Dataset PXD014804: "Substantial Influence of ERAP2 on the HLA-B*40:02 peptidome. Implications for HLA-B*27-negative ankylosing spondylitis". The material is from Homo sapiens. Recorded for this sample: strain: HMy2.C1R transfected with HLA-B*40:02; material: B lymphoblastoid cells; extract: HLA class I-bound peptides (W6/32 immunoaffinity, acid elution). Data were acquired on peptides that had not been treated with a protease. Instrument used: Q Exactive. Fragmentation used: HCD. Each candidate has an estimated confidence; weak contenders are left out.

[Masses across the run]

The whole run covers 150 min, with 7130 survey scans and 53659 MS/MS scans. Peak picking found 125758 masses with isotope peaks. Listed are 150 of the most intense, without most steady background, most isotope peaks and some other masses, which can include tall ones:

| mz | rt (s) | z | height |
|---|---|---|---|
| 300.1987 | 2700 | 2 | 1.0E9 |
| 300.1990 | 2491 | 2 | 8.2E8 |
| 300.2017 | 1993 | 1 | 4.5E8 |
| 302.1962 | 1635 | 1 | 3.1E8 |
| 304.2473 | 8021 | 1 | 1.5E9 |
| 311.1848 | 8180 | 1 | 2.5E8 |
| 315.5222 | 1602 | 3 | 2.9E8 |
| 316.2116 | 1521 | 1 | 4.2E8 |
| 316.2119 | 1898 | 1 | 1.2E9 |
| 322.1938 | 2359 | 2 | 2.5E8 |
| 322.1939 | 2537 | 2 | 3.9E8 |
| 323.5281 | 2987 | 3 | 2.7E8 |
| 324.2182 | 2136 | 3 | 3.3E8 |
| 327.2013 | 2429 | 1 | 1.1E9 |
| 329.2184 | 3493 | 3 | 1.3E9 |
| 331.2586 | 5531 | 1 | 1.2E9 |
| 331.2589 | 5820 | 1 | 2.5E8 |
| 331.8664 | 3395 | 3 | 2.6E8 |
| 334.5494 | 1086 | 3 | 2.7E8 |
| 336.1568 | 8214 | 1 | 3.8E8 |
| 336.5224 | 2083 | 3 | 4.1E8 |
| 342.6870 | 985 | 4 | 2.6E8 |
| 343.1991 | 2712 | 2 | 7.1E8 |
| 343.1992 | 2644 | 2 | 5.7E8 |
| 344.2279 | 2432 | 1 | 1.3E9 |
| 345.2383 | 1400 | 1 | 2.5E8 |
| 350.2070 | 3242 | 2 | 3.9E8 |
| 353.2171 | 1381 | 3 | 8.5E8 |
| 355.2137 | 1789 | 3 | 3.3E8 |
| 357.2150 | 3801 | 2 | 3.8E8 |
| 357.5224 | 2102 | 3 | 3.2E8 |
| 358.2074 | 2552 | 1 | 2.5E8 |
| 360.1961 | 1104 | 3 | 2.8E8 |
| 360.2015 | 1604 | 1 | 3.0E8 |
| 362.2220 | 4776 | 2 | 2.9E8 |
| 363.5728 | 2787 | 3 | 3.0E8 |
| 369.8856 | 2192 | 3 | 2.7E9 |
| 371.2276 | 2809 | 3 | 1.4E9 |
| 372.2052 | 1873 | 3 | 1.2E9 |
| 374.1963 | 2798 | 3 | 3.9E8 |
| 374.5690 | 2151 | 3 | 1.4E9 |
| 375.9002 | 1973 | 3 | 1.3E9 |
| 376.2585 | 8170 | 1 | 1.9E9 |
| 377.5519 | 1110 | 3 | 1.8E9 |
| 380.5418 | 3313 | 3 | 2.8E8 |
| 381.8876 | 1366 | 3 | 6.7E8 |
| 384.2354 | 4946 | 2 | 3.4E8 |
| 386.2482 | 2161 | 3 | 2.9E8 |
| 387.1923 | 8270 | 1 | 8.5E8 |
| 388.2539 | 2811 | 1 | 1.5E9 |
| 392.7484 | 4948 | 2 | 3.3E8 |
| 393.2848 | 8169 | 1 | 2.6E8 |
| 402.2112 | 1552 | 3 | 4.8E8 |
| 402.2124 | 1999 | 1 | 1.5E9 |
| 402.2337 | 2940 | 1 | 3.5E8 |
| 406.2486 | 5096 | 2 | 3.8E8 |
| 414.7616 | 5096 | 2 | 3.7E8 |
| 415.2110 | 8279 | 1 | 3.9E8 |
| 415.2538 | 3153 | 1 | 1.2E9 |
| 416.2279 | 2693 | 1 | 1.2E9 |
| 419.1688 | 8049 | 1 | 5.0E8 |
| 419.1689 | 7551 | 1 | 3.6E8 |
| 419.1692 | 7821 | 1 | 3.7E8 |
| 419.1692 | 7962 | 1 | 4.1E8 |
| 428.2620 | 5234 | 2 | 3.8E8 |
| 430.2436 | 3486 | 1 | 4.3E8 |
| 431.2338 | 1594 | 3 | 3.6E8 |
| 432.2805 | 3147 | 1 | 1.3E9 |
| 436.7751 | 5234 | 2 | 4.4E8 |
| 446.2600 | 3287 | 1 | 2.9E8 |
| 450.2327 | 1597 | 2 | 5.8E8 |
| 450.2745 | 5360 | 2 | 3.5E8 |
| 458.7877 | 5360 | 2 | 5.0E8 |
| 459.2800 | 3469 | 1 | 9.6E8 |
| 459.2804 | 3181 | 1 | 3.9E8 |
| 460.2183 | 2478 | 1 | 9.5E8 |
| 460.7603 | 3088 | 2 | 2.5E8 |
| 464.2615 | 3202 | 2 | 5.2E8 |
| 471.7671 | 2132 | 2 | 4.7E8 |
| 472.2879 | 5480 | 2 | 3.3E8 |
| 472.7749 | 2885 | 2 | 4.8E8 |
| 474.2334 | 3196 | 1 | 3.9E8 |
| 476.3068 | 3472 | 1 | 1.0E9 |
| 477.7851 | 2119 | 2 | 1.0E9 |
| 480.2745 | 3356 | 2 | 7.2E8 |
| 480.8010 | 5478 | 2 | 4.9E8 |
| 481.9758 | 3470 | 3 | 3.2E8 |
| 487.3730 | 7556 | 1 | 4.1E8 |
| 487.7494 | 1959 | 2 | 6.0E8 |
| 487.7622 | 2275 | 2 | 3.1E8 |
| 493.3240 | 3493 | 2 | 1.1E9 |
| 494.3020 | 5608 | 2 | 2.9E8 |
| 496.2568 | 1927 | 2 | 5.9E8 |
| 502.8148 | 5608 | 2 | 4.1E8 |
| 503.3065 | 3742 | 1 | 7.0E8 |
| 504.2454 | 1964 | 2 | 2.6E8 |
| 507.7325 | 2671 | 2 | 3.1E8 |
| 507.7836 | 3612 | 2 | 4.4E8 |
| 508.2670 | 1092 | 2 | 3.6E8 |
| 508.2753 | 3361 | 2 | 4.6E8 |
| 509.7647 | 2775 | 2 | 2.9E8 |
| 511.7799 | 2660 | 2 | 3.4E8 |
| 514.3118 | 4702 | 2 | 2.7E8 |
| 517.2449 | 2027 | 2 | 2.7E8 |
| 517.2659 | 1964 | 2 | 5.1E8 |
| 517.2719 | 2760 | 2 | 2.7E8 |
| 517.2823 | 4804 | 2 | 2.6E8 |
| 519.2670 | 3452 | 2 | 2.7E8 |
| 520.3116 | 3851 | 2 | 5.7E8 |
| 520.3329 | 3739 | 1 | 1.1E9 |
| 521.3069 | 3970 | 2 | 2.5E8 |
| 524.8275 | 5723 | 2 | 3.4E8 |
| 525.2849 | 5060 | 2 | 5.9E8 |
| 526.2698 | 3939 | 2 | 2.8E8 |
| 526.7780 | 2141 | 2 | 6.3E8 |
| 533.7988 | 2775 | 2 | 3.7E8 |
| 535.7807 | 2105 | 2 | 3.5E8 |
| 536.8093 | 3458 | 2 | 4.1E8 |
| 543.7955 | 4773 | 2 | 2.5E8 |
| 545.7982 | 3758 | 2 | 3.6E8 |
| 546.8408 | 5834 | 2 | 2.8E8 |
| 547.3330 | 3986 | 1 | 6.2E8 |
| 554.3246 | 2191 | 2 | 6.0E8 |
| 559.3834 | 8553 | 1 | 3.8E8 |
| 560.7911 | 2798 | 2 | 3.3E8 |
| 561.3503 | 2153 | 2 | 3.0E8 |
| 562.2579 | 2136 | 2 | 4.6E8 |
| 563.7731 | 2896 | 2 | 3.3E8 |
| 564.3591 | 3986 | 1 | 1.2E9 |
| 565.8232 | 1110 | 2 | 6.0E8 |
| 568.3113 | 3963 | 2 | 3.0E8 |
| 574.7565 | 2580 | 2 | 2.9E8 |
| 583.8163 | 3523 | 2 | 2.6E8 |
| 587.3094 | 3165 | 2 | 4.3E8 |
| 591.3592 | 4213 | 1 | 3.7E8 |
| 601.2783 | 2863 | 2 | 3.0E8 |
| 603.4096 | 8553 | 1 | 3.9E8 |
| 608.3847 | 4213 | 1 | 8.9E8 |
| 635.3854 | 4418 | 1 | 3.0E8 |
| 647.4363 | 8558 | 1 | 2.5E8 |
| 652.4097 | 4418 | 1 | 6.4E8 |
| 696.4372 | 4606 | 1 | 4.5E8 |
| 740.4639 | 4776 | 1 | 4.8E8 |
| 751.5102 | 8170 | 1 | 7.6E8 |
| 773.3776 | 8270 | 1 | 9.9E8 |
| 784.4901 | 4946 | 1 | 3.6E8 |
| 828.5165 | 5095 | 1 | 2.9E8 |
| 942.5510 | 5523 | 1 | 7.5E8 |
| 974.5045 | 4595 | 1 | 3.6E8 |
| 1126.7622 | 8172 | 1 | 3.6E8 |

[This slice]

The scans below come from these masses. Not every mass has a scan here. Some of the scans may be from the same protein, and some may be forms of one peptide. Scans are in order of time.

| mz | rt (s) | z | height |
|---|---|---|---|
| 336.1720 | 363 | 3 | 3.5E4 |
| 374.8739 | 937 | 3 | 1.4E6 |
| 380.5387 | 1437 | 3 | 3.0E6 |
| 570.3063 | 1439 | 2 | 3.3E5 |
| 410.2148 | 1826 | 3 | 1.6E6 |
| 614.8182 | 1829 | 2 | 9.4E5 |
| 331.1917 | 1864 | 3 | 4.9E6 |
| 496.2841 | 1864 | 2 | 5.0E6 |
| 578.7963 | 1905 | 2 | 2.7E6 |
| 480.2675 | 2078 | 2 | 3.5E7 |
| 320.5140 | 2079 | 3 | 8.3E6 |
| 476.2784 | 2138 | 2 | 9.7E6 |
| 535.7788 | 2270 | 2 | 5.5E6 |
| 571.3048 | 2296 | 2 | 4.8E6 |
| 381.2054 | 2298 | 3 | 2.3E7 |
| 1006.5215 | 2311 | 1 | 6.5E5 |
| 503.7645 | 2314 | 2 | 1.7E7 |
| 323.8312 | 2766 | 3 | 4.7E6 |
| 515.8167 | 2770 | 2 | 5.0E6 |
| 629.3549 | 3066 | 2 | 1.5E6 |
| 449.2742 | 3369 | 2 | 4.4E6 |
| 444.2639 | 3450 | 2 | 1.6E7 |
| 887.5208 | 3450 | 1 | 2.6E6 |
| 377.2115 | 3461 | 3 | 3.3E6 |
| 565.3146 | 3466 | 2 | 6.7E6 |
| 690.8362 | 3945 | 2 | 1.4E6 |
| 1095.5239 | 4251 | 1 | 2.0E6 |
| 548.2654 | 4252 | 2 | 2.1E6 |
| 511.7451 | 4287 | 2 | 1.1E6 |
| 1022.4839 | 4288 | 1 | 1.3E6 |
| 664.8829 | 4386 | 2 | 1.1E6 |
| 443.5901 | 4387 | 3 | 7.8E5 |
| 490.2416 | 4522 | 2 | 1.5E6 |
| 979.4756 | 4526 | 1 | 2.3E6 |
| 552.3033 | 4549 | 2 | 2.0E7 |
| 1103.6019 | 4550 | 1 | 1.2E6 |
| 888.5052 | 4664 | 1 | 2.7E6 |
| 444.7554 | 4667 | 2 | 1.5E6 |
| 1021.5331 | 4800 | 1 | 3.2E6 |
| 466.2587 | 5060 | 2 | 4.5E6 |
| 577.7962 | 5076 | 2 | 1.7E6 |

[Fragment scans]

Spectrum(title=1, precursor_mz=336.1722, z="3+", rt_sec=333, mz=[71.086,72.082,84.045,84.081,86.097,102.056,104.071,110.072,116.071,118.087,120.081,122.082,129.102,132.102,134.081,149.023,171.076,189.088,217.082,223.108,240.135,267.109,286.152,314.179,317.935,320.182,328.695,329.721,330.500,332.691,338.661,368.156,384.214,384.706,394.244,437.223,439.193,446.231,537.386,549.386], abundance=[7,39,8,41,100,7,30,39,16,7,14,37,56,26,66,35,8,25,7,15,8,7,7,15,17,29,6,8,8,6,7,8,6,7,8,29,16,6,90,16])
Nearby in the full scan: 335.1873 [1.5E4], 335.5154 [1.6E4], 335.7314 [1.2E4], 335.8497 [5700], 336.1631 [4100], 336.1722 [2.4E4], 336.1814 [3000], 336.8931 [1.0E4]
Peptide matches: none found

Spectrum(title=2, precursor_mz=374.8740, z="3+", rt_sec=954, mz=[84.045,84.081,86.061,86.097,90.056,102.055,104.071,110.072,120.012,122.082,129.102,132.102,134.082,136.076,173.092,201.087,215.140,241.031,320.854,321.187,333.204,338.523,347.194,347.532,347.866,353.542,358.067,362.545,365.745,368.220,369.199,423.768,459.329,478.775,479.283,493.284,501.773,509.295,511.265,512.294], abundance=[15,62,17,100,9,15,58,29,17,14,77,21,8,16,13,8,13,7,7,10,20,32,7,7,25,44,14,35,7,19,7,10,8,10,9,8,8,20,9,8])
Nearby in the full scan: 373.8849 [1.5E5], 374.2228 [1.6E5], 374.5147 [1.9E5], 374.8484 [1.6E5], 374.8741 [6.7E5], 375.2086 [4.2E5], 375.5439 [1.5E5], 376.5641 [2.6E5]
Peptide matches:
1. M[Oxidation]EHIHKLKA (uncertain)
Fragment ions: 84.045 -> imm E-H2O, 84.081 -> imm K-NH3, 86.097 -> imm L/I, 90.056 -> y1+, 102.055 -> imm E, 110.072 -> imm H, 353.542 -> p-CH4SO+++, 369.199 -> p-NH3+++, 423.768 -> y7++, 459.329 -> y4+, 479.283 -> y8-H2O++

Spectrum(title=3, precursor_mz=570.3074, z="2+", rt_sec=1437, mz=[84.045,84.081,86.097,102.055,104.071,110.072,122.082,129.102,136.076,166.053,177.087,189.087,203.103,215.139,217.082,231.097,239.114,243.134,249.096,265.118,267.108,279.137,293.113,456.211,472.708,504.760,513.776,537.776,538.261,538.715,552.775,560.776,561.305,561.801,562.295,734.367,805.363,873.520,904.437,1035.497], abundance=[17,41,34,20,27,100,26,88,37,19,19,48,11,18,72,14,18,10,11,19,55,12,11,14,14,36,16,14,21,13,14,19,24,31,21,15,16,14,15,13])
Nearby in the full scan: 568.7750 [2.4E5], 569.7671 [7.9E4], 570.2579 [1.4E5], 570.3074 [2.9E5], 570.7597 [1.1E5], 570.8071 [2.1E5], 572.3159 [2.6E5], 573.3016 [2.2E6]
Peptide matches:
1. HELKEENKL (probable)
Fragment ions: 84.045 -> imm E-H2O, 84.081 -> imm K-NH3, 86.097 -> imm L/I, 102.055 -> imm E, 110.072 -> imm H, 239.114 -> a2+, 249.096 -> b2-H2O+, 267.108 -> b2+, 504.760 -> b8++, 561.305 -> p-H2O++, 561.801 -> p-NH3++, 873.520 -> y7+

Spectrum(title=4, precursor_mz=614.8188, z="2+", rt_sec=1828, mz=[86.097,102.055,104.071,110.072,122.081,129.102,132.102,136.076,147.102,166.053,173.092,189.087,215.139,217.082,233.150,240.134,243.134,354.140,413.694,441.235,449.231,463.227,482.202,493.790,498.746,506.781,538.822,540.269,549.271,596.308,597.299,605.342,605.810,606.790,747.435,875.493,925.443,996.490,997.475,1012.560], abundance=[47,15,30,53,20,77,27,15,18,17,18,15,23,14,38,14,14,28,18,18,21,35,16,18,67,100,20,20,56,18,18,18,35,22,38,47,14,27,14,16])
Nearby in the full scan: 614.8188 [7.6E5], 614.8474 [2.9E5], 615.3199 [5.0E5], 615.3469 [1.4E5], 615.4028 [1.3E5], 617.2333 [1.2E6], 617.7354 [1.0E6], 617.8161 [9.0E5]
Peptide matches:
1. SEHQSRTVATL (secure)
Fragment ions: 86.097 -> imm L/I, 102.055 -> imm E, 110.072 -> imm H, 132.102 -> y1+, 173.092 -> internal-AT, 189.087 -> a2+, 215.139 -> y2-H2O+, 217.082 -> b2+, 233.150 -> y2+, 354.140 -> b3+, 413.694 -> b7++, 463.227 -> b8++, 482.202 -> b4+, 498.746 -> b9++, 506.781 -> y9++, 540.269 -> b10-H2O++, 549.271 -> b10++, 605.810 -> p-H2O++, 747.435 -> y7+, 875.493 -> y8+, 925.443 -> b8+, 996.490 -> b9+, 1012.560 -> y9+

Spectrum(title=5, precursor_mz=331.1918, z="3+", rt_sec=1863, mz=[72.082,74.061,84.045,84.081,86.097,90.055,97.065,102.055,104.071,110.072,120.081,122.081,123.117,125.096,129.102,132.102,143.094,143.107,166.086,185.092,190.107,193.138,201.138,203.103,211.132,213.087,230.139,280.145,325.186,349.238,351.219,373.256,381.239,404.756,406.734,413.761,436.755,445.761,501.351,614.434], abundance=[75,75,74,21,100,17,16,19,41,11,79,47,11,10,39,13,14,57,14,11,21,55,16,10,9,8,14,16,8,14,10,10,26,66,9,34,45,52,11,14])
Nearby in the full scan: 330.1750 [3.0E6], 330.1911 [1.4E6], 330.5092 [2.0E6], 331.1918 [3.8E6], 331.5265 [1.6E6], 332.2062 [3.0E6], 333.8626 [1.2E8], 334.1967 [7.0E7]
Peptide matches:
1. TEM[Oxidation]LKRVV (secure)
Fragment ions: 72.082 -> imm V, 74.061 -> a1+, 84.045 -> imm E-H2O, 84.081 -> imm K-NH3, 86.097 -> imm L/I, 102.055 -> imm E, 203.103 -> a2+, 213.087 -> b2-H2O+, 325.186 -> p-H2O+++, 349.238 -> y6-CH4SO++, 373.256 -> y3+, 381.239 -> y6++, 413.761 -> y7-CH4SO++, 436.755 -> y7-H2O++, 445.761 -> y7++, 501.351 -> y4+, 614.434 -> y5+

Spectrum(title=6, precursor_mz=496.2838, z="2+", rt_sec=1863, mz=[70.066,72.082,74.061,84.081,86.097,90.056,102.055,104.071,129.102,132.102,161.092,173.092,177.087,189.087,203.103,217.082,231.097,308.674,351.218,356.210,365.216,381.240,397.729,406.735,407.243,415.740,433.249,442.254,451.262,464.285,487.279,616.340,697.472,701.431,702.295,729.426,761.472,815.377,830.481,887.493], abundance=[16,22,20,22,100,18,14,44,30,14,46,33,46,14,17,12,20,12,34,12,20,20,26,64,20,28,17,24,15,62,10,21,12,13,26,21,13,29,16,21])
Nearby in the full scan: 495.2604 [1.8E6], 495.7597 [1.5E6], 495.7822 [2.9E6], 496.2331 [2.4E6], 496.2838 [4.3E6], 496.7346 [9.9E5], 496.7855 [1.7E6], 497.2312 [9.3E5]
Peptide matches:
1. TEM[Oxidation]LKRVV (uncertain)
Fragment ions: 72.082 -> imm V, 74.061 -> a1+, 84.081 -> imm K-NH3, 86.097 -> imm L/I, 102.055 -> imm E, 203.103 -> a2+, 231.097 -> b2+, 381.240 -> y6++, 464.285 -> p-CH4SO++, 487.279 -> p-H2O++, 697.472 -> y6-CH4SO+, 761.472 -> y6+

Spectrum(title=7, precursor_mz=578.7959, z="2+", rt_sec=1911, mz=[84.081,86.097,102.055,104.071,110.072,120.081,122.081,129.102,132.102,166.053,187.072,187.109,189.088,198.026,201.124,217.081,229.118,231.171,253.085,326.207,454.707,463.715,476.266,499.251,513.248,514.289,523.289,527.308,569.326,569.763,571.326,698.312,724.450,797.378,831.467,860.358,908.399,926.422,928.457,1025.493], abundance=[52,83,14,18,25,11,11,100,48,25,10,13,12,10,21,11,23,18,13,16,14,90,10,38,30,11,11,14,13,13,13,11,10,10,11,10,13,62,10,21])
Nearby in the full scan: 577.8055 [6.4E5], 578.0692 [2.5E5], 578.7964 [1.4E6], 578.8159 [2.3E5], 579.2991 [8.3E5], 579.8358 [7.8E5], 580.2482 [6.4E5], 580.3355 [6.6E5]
Peptide matches:
1. VEKHTDTDVL (probable)
Fragment ions: 84.081 -> imm K-NH3, 86.097 -> imm L/I, 102.055 -> imm E, 110.072 -> imm H, 132.102 -> y1+, 189.088 -> internal-TD-CO, 201.124 -> a2+, 217.081 -> internal-TD, 229.118 -> b2+, 231.171 -> y2+, 454.707 -> b8-H2O++, 463.715 -> b8++, 476.266 -> b4-H2O+, 513.248 -> b9++, 926.422 -> b8+, 1025.493 -> b9+

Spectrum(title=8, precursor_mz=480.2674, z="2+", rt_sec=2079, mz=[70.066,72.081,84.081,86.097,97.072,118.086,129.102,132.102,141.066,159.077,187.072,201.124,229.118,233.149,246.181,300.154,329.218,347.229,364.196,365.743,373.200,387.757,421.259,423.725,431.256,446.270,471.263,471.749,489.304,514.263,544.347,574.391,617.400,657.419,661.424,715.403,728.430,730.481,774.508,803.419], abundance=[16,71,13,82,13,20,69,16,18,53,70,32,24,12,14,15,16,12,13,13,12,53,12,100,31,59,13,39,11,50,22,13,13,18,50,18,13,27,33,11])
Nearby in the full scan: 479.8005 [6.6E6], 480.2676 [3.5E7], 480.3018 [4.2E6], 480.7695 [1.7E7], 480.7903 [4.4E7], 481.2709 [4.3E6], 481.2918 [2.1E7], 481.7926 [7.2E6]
Peptide matches:
1. RELDGRTL (secure)
Fragment ions: 86.097 -> imm L/I, 132.102 -> y1+, 233.149 -> y2+, 364.196 -> b6++, 446.270 -> y4+, 471.263 -> p-H2O++, 471.749 -> p-NH3++, 514.263 -> b4+, 803.419 -> y7+
Probable second peptide in the scan: GELSKVTKV/2 at m/z 480.79, with 118.086 -> y1+, 187.072 -> b2+, 246.181 -> y2+, 300.154 -> b3+, 347.229 -> y3+, 574.391 -> y5+, 661.424 -> y6+, 774.508 -> y7+

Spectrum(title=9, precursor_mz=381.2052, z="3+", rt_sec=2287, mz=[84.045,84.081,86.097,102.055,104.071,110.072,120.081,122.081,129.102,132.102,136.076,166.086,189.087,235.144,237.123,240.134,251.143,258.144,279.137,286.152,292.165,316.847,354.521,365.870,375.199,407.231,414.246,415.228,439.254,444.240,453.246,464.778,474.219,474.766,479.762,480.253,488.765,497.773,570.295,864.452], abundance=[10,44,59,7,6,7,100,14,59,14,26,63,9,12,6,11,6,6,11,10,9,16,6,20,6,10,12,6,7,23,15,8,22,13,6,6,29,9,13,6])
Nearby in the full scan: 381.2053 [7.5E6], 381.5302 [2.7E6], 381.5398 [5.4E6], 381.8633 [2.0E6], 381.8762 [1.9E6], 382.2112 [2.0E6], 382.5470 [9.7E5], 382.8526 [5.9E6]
Peptide matches:
1. REKSEKFAF (secure)
Fragment ions: 84.045 -> imm E-H2O, 84.081 -> imm K-NH3, 102.055 -> imm E, 120.081 -> imm F, 166.086 -> y1+, 237.123 -> y2+, 251.143 -> b4++, 286.152 -> b2+, 375.199 -> p-H2O+++, 414.246 -> b3+, 444.240 -> b7-H2O++, 453.246 -> b7++, 474.219 -> internal-EKSE, 479.762 -> b8-H2O++, 480.253 -> b8-NH3++, 488.765 -> b8++

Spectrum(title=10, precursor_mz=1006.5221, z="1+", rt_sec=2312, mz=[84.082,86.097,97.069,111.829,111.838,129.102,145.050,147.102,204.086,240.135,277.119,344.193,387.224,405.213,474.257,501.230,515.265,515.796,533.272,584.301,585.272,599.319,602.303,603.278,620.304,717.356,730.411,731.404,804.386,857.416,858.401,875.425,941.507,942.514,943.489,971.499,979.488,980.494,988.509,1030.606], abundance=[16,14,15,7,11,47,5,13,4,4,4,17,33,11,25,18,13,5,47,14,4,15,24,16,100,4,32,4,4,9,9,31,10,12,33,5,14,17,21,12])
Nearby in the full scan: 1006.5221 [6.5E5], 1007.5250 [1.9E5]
Peptide matches:
1. FEKQSPSAL (secure)
Fragment ions: 84.082 -> imm K-NH3, 86.097 -> imm L/I, 277.119 -> b2+, 344.193 -> internal-KQS, 387.224 -> y4+, 405.213 -> b3+, 474.257 -> y5+, 515.265 -> b4-H2O+, 533.272 -> b4+, 584.301 -> y6-H2O+, 603.278 -> b5-NH3+, 620.304 -> b5+, 717.356 -> b6+, 730.411 -> y7+, 804.386 -> b7+, 857.416 -> b8-H2O+, 858.401 -> b8-NH3+, 875.425 -> b8+, 988.509 -> p-H2O+

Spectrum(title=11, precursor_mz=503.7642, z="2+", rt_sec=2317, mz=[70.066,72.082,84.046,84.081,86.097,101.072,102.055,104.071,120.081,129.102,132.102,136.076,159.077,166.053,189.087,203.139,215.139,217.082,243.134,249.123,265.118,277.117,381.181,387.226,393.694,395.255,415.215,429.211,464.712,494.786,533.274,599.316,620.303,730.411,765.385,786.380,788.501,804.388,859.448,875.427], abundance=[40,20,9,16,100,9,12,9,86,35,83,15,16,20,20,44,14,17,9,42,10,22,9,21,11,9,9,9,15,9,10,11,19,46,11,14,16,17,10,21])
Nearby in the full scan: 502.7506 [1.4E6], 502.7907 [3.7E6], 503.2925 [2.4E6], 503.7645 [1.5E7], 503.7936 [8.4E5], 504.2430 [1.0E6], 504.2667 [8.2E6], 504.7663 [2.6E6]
Same neutral mass as scan 10, at another charge and at about the same time. Recurring here: that scan's b2+, b4+, b5+, b7+, b8+, y4+ and y7+.
Peptide matches:
1. FEKQSPSAL (secure)
Fragment ions: 70.066 -> imm P, 84.046 -> imm E-H2O, 84.081 -> imm K-NH3, 86.097 -> imm L/I, 101.072 -> imm Q, 102.055 -> imm E, 120.081 -> imm F, 132.102 -> y1+, 159.077 -> internal-SA, 203.139 -> y2+, 249.123 -> a2+, 277.117 -> b2+, 387.226 -> y4+, 393.694 -> b7-H2O++, 429.211 -> b8-H2O++, 533.274 -> b4+, 620.303 -> b5+, 730.411 -> y7+, 786.380 -> b7-H2O+, 804.388 -> b7+, 859.448 -> y8+, 875.427 -> b8+

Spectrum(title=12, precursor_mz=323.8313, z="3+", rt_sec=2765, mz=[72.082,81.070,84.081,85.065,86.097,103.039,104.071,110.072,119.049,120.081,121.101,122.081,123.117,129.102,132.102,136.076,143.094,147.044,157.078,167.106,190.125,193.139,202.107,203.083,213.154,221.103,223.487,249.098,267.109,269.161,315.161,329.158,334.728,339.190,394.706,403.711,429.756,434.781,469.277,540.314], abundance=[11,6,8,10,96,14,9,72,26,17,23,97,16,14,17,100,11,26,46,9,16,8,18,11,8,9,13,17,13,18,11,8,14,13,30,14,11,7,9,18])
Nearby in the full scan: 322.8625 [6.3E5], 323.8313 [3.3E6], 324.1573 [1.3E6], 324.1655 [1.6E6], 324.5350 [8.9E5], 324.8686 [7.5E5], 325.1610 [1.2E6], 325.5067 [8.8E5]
Peptide matches:
1. YEHASIHL (secure)
Fragment ions: 86.097 -> imm L/I, 110.072 -> imm H, 132.102 -> y1+, 136.076 -> imm Y, 249.098 -> internal-EH-H2O, 267.109 -> internal-EH, 269.161 -> y2+, 339.190 -> y6++, 394.706 -> y7-H2O++, 403.711 -> y7++, 469.277 -> y4+, 540.314 -> y5+

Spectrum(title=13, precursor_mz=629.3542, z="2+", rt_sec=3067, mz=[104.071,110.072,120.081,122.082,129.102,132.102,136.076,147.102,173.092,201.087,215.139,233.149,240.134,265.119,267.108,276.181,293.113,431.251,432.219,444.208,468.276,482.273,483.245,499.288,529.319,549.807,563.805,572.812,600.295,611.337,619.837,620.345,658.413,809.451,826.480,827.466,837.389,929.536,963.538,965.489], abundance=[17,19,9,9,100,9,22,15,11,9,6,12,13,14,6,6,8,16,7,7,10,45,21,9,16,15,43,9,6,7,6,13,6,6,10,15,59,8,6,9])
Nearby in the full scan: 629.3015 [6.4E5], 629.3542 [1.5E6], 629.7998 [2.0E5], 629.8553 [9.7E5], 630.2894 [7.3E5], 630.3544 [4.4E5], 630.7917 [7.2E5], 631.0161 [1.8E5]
Peptide matches:
1. AEKDGVKVPTTL (secure)
Fragment ions: 132.102 -> y1+, 173.092 -> a2+, 201.087 -> b2+, 215.139 -> y2-H2O+, 233.149 -> y2+, 431.251 -> y4+, 444.208 -> b4+, 529.319 -> y10++, 563.805 -> b11++, 600.295 -> b6+, 620.345 -> p-H2O++, 658.413 -> y6+, 809.451 -> b8-H2O+, 827.466 -> b8+, 929.536 -> y9+

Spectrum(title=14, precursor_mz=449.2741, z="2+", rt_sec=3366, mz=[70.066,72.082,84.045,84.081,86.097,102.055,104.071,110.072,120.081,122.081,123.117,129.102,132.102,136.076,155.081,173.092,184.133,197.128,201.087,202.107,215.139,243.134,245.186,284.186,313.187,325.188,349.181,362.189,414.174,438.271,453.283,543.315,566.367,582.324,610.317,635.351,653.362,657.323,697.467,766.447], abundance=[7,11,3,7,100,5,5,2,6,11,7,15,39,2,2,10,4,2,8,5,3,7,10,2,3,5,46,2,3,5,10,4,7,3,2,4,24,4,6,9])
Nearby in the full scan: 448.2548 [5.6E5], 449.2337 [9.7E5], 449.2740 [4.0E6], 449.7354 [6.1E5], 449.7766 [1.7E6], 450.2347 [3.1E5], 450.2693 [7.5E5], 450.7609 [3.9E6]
Peptide matches:
1. AEKPVGALL (secure)
Fragment ions: 70.066 -> imm P, 72.082 -> imm V, 84.045 -> imm E-H2O, 84.081 -> imm K-NH3, 86.097 -> imm L/I, 102.055 -> imm E, 132.102 -> y1+, 173.092 -> a2+, 197.128 -> internal-PV, 201.087 -> b2+, 245.186 -> y2+, 325.188 -> internal-PVGA, 438.271 -> internal-PVGAL, 582.324 -> b6+, 635.351 -> b7-H2O+, 653.362 -> b7+, 697.467 -> y7+, 766.447 -> b8+

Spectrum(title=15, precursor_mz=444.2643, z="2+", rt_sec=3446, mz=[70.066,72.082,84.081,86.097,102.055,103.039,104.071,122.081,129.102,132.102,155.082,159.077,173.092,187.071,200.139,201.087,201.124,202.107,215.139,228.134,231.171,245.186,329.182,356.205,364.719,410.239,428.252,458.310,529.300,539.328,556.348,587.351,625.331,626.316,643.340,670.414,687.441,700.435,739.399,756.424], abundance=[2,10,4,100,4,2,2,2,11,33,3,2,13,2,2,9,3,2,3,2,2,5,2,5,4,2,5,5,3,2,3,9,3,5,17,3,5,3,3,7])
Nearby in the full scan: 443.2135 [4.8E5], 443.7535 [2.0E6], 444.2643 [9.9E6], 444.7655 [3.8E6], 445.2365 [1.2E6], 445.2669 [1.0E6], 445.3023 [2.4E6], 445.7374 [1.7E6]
Peptide matches:
1. AEKVTNLL (probable)
Fragment ions: 72.082 -> imm V, 84.081 -> imm K-NH3, 86.097 -> imm L/I, 102.055 -> imm E, 132.102 -> y1+, 173.092 -> a2+, 200.139 -> internal-NL-CO, 201.087 -> b2+, 201.124 -> internal-VT, 228.134 -> internal-NL, 245.186 -> y2+, 329.182 -> b3+, 410.239 -> b4-H2O+, 428.252 -> b4+, 529.300 -> b5+, 625.331 -> b6-H2O+, 626.316 -> b6-NH3+, 643.340 -> b6+, 670.414 -> y6-NH3+, 687.441 -> y6+, 739.399 -> b7-NH3+, 756.424 -> b7+

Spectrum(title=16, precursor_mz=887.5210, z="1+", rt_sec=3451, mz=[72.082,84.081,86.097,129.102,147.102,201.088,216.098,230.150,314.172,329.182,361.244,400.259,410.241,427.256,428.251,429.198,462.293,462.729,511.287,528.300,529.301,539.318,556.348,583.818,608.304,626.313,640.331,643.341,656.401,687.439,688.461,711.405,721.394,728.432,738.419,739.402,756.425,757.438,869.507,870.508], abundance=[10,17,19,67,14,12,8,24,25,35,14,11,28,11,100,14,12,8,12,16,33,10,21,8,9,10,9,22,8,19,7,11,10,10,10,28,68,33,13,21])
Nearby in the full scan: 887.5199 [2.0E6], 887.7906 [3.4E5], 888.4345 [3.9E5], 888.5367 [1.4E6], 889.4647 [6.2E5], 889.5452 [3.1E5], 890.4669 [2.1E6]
Same neutral mass as scan 15, in a different charge state and at about the same time. Recurring here: that scan's b2+, b3+, b4+, b5+, b6+, b7+ and y6+.
Peptide matches:
1. AEKVTNLL (secure)
Fragment ions: 72.082 -> imm V, 84.081 -> imm K-NH3, 86.097 -> imm L/I, 201.088 -> b2+, 216.098 -> internal-TN, 329.182 -> b3+, 400.259 -> a4+, 410.241 -> b4-H2O+, 428.251 -> b4+, 511.287 -> b5-H2O+, 529.301 -> b5+, 626.313 -> b6-NH3+, 643.341 -> b6+, 687.439 -> y6+, 728.432 -> a7+, 738.419 -> b7-H2O+, 739.402 -> b7-NH3+, 756.425 -> b7+, 869.507 -> p-H2O+

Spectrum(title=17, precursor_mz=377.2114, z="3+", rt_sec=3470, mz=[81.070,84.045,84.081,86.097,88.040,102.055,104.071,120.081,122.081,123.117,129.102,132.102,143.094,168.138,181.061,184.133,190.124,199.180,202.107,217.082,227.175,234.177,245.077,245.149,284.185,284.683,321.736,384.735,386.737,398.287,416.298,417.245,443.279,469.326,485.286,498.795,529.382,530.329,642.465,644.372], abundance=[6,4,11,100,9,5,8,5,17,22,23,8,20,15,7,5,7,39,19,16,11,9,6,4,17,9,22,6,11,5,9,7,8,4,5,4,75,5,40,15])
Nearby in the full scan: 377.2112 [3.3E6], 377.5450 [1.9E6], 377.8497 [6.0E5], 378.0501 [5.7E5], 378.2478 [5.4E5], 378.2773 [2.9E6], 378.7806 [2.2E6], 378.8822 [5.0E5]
Peptide matches:
1. DEIKNLREL (secure)
Fragment ions: 84.045 -> imm E-H2O, 84.081 -> imm K-NH3, 86.097 -> imm L/I, 88.040 -> a1+, 102.055 -> imm E, 132.102 -> y1+, 217.082 -> a2+, 245.077 -> b2+, 386.737 -> y6++, 417.245 -> y3+, 443.279 -> y7++, 498.795 -> y8-H2O++, 530.329 -> y4+, 644.372 -> y5+

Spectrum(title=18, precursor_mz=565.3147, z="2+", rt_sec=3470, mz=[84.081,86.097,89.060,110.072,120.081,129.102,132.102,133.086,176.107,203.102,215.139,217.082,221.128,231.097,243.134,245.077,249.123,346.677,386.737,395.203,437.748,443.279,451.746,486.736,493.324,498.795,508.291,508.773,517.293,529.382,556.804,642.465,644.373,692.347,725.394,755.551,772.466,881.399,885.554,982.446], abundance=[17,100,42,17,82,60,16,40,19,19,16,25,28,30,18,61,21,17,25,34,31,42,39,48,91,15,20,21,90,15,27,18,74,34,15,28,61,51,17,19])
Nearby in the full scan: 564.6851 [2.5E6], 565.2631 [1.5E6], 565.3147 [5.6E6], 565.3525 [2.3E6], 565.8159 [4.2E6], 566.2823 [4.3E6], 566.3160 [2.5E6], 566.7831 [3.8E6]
The same neutral mass as scan 17, in a different charge state and at about the same time. Recurring here: scan 17's b2+, y1+, y5+, y6++ and y7++.
Peptide matches:
1. DEIKNLREL (secure)
Fragment ions: 84.081 -> imm K-NH3, 86.097 -> imm L/I, 132.102 -> y1+, 217.082 -> a2+, 243.134 -> y2-H2O+, 245.077 -> b2+, 386.737 -> y6++, 443.279 -> y7++, 498.795 -> y8-H2O++, 556.804 -> p-NH3++, 644.373 -> y5+, 772.466 -> y6+, 885.554 -> y7+

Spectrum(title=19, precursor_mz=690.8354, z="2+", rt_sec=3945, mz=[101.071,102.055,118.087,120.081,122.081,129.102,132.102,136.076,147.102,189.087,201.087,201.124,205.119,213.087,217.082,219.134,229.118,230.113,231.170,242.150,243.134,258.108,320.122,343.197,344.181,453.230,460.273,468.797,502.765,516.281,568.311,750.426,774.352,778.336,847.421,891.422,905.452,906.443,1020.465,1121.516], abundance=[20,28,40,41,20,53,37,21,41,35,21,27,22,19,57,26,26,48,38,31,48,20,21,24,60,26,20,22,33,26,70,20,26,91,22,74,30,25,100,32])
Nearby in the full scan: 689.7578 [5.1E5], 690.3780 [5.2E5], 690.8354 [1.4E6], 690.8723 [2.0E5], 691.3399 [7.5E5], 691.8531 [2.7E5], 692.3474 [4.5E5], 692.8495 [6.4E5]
Peptide matches:
1. REYEAELETQL (secure)
Fragment ions: 101.071 -> imm Q, 102.055 -> imm E, 132.102 -> y1+, 136.076 -> imm Y, 242.150 -> y2-H2O+, 243.134 -> y2-NH3+, 343.197 -> y3-H2O+, 344.181 -> y3-NH3+, 778.336 -> b6+, 891.422 -> b7+, 1020.465 -> b8+, 1121.516 -> b9+

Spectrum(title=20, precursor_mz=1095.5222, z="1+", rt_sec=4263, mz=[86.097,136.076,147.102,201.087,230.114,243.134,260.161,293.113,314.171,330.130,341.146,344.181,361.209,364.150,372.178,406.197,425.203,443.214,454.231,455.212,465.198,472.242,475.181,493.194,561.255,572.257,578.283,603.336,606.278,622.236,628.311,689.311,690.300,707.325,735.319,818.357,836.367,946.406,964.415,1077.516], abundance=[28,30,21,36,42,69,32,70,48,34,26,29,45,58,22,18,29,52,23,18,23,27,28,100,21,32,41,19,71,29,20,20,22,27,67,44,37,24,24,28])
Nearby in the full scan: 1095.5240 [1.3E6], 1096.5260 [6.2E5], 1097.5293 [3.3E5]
Compared with scan 19, this peptide measures about 285.14 Da lighter. Shifted by that mass: that scan's b6+ to 493.194 (b4+ here), b7+ to 606.278 (b5+ here), b8+ to 735.319 (b6+ here), b9+ to 836.367 (b7+ here).
Peptide matches:
1. YEAELETQL (secure)
Fragment ions: 86.097 -> imm L/I, 136.076 -> imm Y, 201.087 -> internal-EA, 230.114 -> internal-TQ, 243.134 -> internal-EL, 260.161 -> y2+, 293.113 -> b2+, 314.171 -> internal-AEL, 330.130 -> internal-EAE, 344.181 -> internal-LET, 361.209 -> y3+, 364.150 -> b3+, 372.178 -> internal-ELE, 443.214 -> internal-EAEL, 465.198 -> a4+, 472.242 -> y4-H2O+, 475.181 -> b4-H2O+, 493.194 -> b4+, 578.283 -> a5+, 603.336 -> y5+, 606.278 -> b5+, 707.325 -> a6+, 735.319 -> b6+, 818.357 -> b7-H2O+, 836.367 -> b7+, 1077.516 -> p-H2O+

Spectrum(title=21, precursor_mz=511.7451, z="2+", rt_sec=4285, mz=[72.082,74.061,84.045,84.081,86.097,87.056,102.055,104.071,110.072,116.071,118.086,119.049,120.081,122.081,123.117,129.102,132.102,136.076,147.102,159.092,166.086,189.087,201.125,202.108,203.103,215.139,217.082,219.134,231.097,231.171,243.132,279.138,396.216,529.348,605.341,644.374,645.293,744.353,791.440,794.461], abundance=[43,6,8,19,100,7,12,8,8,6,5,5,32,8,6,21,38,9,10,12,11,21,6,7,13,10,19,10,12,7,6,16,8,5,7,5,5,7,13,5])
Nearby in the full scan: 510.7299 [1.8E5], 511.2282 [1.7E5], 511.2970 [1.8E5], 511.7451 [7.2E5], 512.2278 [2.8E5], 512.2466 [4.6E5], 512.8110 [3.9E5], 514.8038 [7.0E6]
Peptide matches:
1. SENSLNVM[Oxidation]L (secure)
Fragment ions: 72.082 -> imm V, 84.045 -> imm E-H2O, 86.097 -> imm L/I, 87.056 -> imm N, 102.055 -> imm E, 132.102 -> y1+, 189.087 -> a2+, 201.125 -> internal-SL, 215.139 -> y2-CH4SO+, 217.082 -> b2+, 279.138 -> y2+, 744.353 -> b7+

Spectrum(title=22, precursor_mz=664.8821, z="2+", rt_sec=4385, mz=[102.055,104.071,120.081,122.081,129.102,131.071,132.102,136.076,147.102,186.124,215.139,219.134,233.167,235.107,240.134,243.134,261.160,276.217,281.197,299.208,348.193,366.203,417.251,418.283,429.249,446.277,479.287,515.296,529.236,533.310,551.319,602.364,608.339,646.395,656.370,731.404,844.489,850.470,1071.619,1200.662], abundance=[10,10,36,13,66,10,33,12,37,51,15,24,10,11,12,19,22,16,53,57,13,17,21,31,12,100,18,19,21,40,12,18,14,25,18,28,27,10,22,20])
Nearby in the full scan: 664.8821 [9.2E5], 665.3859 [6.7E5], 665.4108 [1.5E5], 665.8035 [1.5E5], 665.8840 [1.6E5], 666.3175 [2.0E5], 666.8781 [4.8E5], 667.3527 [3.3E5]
Peptide matches:
1. KENLLESVQRL (secure)
Fragment ions: 102.055 -> imm E, 132.102 -> y1+, 240.134 -> b2-H2O+, 366.203 -> y6++, 479.287 -> y8++, 602.364 -> y5+, 656.370 -> p-NH3++, 731.404 -> y6+, 844.489 -> y7+, 1071.619 -> y9+, 1200.662 -> y10+

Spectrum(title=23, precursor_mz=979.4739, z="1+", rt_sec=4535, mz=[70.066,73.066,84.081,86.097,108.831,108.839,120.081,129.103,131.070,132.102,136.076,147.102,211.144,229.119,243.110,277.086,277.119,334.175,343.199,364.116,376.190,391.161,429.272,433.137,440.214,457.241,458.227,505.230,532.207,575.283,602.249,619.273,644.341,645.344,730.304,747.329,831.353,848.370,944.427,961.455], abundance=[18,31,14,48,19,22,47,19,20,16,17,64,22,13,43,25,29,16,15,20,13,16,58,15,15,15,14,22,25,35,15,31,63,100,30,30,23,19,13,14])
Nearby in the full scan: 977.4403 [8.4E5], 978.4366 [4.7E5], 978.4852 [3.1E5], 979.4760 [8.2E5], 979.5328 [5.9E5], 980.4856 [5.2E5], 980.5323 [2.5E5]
Peptide matches:
1. LDFENQTL (secure)
Fragment ions: 86.097 -> imm L/I, 120.081 -> imm F, 132.102 -> y1+, 229.119 -> b2+, 343.199 -> y3-H2O+, 376.190 -> b3+, 391.161 -> internal-FEN, 457.241 -> y4-H2O+, 458.227 -> y4-NH3+, 505.230 -> b4+, 602.249 -> b5-NH3+, 619.273 -> b5+, 730.304 -> b6-NH3+, 747.329 -> b6+, 831.353 -> b7-NH3+, 848.370 -> b7+, 961.455 -> p-H2O+

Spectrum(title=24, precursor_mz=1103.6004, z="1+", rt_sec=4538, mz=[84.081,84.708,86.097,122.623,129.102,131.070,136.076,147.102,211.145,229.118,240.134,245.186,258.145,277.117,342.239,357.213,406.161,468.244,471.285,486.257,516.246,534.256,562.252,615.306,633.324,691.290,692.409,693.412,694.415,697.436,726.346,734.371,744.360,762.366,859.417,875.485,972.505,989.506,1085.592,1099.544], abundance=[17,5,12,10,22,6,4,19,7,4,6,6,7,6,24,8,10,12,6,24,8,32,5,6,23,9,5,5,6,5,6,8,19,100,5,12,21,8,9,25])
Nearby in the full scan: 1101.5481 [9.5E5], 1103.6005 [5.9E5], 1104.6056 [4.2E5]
Peptide matches:
1. VEKEFEPLL (secure)
Fragment ions: 84.081 -> imm K-NH3, 86.097 -> imm L/I, 211.145 -> internal-PL, 229.118 -> b2+, 240.134 -> internal-EK-H2O, 245.186 -> y2+, 258.145 -> internal-EK, 277.117 -> internal-EF, 342.239 -> y3+, 357.213 -> b3+, 406.161 -> internal-EFE, 468.244 -> b4-H2O+, 471.285 -> y4+, 486.257 -> b4+, 534.256 -> internal-EKEF, 633.324 -> b5+, 734.371 -> a6+, 744.360 -> b6-H2O+, 762.366 -> b6+, 859.417 -> b7+, 875.485 -> y7+, 972.505 -> b8+, 1085.592 -> p-H2O+

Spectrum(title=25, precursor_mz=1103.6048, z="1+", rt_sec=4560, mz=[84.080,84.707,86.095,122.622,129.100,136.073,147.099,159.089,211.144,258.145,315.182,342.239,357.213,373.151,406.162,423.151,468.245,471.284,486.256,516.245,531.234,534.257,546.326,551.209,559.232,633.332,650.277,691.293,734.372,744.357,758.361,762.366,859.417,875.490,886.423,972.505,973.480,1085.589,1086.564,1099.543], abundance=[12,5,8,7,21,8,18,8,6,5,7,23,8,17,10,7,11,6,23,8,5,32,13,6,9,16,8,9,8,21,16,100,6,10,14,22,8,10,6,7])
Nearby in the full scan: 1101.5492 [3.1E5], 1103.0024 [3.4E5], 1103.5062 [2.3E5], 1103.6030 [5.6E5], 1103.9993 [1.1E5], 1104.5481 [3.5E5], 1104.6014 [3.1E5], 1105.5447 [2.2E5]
Same precursor as scan 24 and at about the same time. Recurring here: scan 24's b4+, b5+, b6+, b7+, b8+, y3+, y4+ and y7+.
Peptide matches:
1. VEKEFEPLL (secure)
Fragment ions: 84.080 -> imm K-NH3, 86.095 -> imm L/I, 211.144 -> internal-PL, 258.145 -> internal-EK, 342.239 -> y3+, 357.213 -> b3+, 406.162 -> internal-EFE, 468.245 -> b4-H2O+, 471.284 -> y4+, 486.256 -> b4+, 534.257 -> internal-EKEF, 633.332 -> b5+, 734.372 -> a6+, 744.357 -> b6-H2O+, 762.366 -> b6+, 859.417 -> b7+, 875.490 -> y7+, 972.505 -> b8+, 1085.589 -> p-H2O+, 1086.564 -> p-NH3+

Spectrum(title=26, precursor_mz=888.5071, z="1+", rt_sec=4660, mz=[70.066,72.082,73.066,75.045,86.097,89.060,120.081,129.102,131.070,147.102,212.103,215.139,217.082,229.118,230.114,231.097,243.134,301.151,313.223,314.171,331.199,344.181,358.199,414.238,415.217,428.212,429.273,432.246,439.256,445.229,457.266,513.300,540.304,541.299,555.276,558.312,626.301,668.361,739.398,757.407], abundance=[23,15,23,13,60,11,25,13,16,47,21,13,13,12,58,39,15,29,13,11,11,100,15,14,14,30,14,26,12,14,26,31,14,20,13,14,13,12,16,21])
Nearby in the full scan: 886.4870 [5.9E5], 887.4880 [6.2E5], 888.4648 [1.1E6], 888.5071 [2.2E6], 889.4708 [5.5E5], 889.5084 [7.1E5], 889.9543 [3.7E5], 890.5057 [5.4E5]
Peptide matches:
1. TELITQAL (secure)
Fragment ions: 86.097 -> imm L/I, 212.103 -> internal-TQ-H2O, 215.139 -> internal-IT, 230.114 -> internal-TQ, 231.097 -> b2+, 243.134 -> internal-EL, 301.151 -> internal-TQA, 331.199 -> y3+, 344.181 -> b3+, 414.238 -> y4-H2O+, 415.217 -> y4-NH3+, 429.273 -> a4+, 432.246 -> y4+, 439.256 -> b4-H2O+, 457.266 -> b4+, 540.304 -> b5-H2O+, 558.312 -> b5+, 668.361 -> b6-H2O+, 739.398 -> b7-H2O+, 757.407 -> b7+

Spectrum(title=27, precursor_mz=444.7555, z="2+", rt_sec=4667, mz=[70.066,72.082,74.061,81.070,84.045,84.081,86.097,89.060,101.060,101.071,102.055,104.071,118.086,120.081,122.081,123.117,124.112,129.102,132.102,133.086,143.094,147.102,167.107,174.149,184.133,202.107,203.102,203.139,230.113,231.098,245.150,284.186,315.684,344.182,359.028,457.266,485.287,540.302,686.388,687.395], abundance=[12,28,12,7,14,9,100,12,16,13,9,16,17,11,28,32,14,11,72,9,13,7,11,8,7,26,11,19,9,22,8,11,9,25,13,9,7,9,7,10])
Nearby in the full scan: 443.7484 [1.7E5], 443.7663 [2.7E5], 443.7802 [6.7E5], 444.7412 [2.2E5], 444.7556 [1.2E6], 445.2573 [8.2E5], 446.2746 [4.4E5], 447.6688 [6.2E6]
Same neutral mass as scan 26, in a different charge state and at about the same time. Shared peaks include scan 26's b2+, b3+ and b4+.
Peptide matches:
1. TELITQAL (secure)
Fragment ions: 74.061 -> a1+, 84.045 -> imm E-H2O, 86.097 -> imm L/I, 101.071 -> imm Q, 102.055 -> imm E, 132.102 -> y1+, 203.102 -> a2+, 203.139 -> y2+, 230.113 -> internal-TQ, 231.098 -> b2+, 344.182 -> b3+, 457.266 -> b4+, 540.302 -> b5-H2O+

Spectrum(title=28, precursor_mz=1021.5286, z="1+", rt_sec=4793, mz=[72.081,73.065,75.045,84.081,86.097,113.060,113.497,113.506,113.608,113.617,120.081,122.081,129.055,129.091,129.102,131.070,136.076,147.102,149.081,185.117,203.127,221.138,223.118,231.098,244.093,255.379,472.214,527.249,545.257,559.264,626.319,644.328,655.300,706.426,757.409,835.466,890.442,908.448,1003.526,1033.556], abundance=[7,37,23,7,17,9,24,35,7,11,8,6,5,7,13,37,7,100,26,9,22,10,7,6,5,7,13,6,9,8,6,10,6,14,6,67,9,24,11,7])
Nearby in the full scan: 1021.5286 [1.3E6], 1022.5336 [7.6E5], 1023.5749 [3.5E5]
Peptide matches:
1. GEERSLFAL (secure)
Fragment ions: 86.097 -> imm L/I, 120.081 -> imm F, 472.214 -> b4+, 655.300 -> b6-NH3+, 706.426 -> y6+, 835.466 -> y7+, 890.442 -> b8+, 1003.526 -> p-H2O+

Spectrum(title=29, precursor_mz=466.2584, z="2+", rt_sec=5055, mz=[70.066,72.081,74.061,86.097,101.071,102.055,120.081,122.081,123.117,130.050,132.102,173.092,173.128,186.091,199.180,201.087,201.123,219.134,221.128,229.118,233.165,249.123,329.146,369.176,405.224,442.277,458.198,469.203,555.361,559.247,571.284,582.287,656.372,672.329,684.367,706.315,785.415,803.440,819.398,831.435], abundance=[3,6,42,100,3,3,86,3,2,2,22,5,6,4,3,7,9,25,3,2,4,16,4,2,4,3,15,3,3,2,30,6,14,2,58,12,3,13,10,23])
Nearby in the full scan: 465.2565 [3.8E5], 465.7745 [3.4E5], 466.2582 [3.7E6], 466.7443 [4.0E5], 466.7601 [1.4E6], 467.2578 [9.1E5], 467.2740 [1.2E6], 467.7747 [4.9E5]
Peptide matches:
1. AEQASILSL (favoured)
Fragment ions: 86.097 -> imm L/I, 101.071 -> imm Q, 102.055 -> imm E, 132.102 -> y1+, 173.092 -> a2+, 201.087 -> b2+, 201.123 -> y2-H2O+, 219.134 -> y2+, 329.146 -> b3+, 469.203 -> b5-H2O+, 582.287 -> b6-H2O+

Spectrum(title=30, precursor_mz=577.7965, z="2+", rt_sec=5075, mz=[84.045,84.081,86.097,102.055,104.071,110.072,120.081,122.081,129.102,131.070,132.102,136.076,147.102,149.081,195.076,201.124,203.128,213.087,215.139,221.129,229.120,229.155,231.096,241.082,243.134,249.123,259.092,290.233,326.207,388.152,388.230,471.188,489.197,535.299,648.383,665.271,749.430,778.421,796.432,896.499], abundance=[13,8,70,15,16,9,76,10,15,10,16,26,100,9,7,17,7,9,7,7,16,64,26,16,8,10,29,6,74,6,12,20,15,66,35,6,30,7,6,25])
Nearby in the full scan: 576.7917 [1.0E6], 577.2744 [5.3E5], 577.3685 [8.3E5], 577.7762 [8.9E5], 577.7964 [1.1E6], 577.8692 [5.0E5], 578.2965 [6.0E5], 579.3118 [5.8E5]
Peptide matches:
1. EEFTIFNRV (secure)
Fragment ions: 84.045 -> imm E-H2O, 86.097 -> imm L/I, 102.055 -> a1+, 120.081 -> imm F, 215.139 -> internal-TI, 221.129 -> internal-FT-CO, 231.096 -> a2+, 241.082 -> b2-H2O+, 249.123 -> internal-FT, 259.092 -> b2+, 388.152 -> b3-H2O+, 388.230 -> y3+, 489.197 -> b4-H2O+, 535.299 -> y4+, 648.383 -> y5+, 749.430 -> y6+, 896.499 -> y7+

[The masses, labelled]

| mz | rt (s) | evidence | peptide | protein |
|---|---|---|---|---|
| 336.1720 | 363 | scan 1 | unassigned | - |
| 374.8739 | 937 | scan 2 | M[Oxidation]EHIHKLKA (uncertain) | RPL19, if the peptide is right |
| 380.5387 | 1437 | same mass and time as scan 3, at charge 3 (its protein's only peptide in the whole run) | HELKEENKL | TNIP3 (rests on one peptide) |
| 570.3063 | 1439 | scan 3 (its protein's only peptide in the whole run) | HELKEENKL | TNIP3 (rests on one peptide) |
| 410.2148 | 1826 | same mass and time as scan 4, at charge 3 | SEHQSRTVATL | UNC45A |
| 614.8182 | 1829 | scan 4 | SEHQSRTVATL | UNC45A |
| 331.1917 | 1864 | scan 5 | TEM[Oxidation]LKRVV | CXXC5 |
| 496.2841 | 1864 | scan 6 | TEM[Oxidation]LKRVV (uncertain) | CXXC5, if the peptide is right |
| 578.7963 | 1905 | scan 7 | VEKHTDTDVL | STAG2 |
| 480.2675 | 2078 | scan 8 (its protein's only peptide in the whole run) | RELDGRTL | SRSF3 (rests on one peptide) |
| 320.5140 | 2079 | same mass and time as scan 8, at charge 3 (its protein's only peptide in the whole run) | RELDGRTL | SRSF3 (rests on one peptide) |
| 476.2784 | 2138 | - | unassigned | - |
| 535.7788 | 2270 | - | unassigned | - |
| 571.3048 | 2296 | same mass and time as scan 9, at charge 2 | REKSEKFAF | HSP90B1 |
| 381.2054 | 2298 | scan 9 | REKSEKFAF | HSP90B1 |
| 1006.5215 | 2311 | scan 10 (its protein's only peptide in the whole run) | FEKQSPSAL | NBAS (rests on one peptide) |
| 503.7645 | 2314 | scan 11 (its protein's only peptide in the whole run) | FEKQSPSAL | NBAS (rests on one peptide) |
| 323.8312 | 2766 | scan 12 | YEHASIHL | CAPRIN1 |
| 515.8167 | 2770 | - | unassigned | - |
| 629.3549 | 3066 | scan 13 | AEKDGVKVPTTL | UBE2R2 |
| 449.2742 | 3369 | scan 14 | AEKPVGALL | CDYL |
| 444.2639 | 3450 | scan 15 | AEKVTNLL | STAG2 |
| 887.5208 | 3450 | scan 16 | AEKVTNLL | STAG2 |
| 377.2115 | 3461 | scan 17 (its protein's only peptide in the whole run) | DEIKNLREL | LONRF1 (rests on one peptide) |
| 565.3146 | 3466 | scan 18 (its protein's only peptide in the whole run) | DEIKNLREL | LONRF1 (rests on one peptide) |
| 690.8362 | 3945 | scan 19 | REYEAELETQL | NDE1 |
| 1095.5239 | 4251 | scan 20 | YEAELETQL | NDE1 |
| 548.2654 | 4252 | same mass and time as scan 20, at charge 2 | YEAELETQL | NDE1 |
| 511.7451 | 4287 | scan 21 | SENSLNVM[Oxidation]L | ASF1A |
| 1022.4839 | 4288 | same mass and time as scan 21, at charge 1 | SENSLNVM[Oxidation]L | ASF1A |
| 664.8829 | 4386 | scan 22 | KENLLESVQRL | NDE1 |
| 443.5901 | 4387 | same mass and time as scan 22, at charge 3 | KENLLESVQRL | NDE1 |
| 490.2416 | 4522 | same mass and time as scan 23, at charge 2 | LDFENQTL | CAPRIN1 |
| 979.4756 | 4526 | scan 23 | LDFENQTL | CAPRIN1 |
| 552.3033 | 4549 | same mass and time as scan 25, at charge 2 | VEKEFEPLL | HSP90B1 |
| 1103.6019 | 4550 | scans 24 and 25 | VEKEFEPLL | HSP90B1 |
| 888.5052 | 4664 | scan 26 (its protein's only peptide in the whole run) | TELITQAL | SNX15 (rests on one peptide) |
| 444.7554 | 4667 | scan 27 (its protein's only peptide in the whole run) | TELITQAL | SNX15 (rests on one peptide) |
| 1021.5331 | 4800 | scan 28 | GEERSLFAL | DNA2 |
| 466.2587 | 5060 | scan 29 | AEQASILSL (uncertain) | ILF2, if the peptide is right |
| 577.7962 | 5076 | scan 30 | EEFTIFNRV | STAG2 |

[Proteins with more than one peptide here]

- Scans 7, 15, 16 and 30: 3 peptides of Cohesin subunit SA-2 (STAG2, Q8N3U4). These scans cover residues 582-589, 620-629 and 642-650 of its 1231 residues.
- Scans 9, 24 and 25: 2 peptides of Endoplasmin (HSP90B1, P14625). These scans cover residues 70-78 and 611-619 of its 803 residues.
- Scans 12 and 23: 2 peptides of Caprin-1 (CAPRIN1, Q14444). These scans cover residues 207-214 and 378-385 of its 709 residues.
- Scans 19, 20 and 22: 3 peptides of Nuclear distribution protein nudE homolog 1 (NDE1, Q9NXR1). These scans cover residues 44-54 and 159-169 of its 335 residues.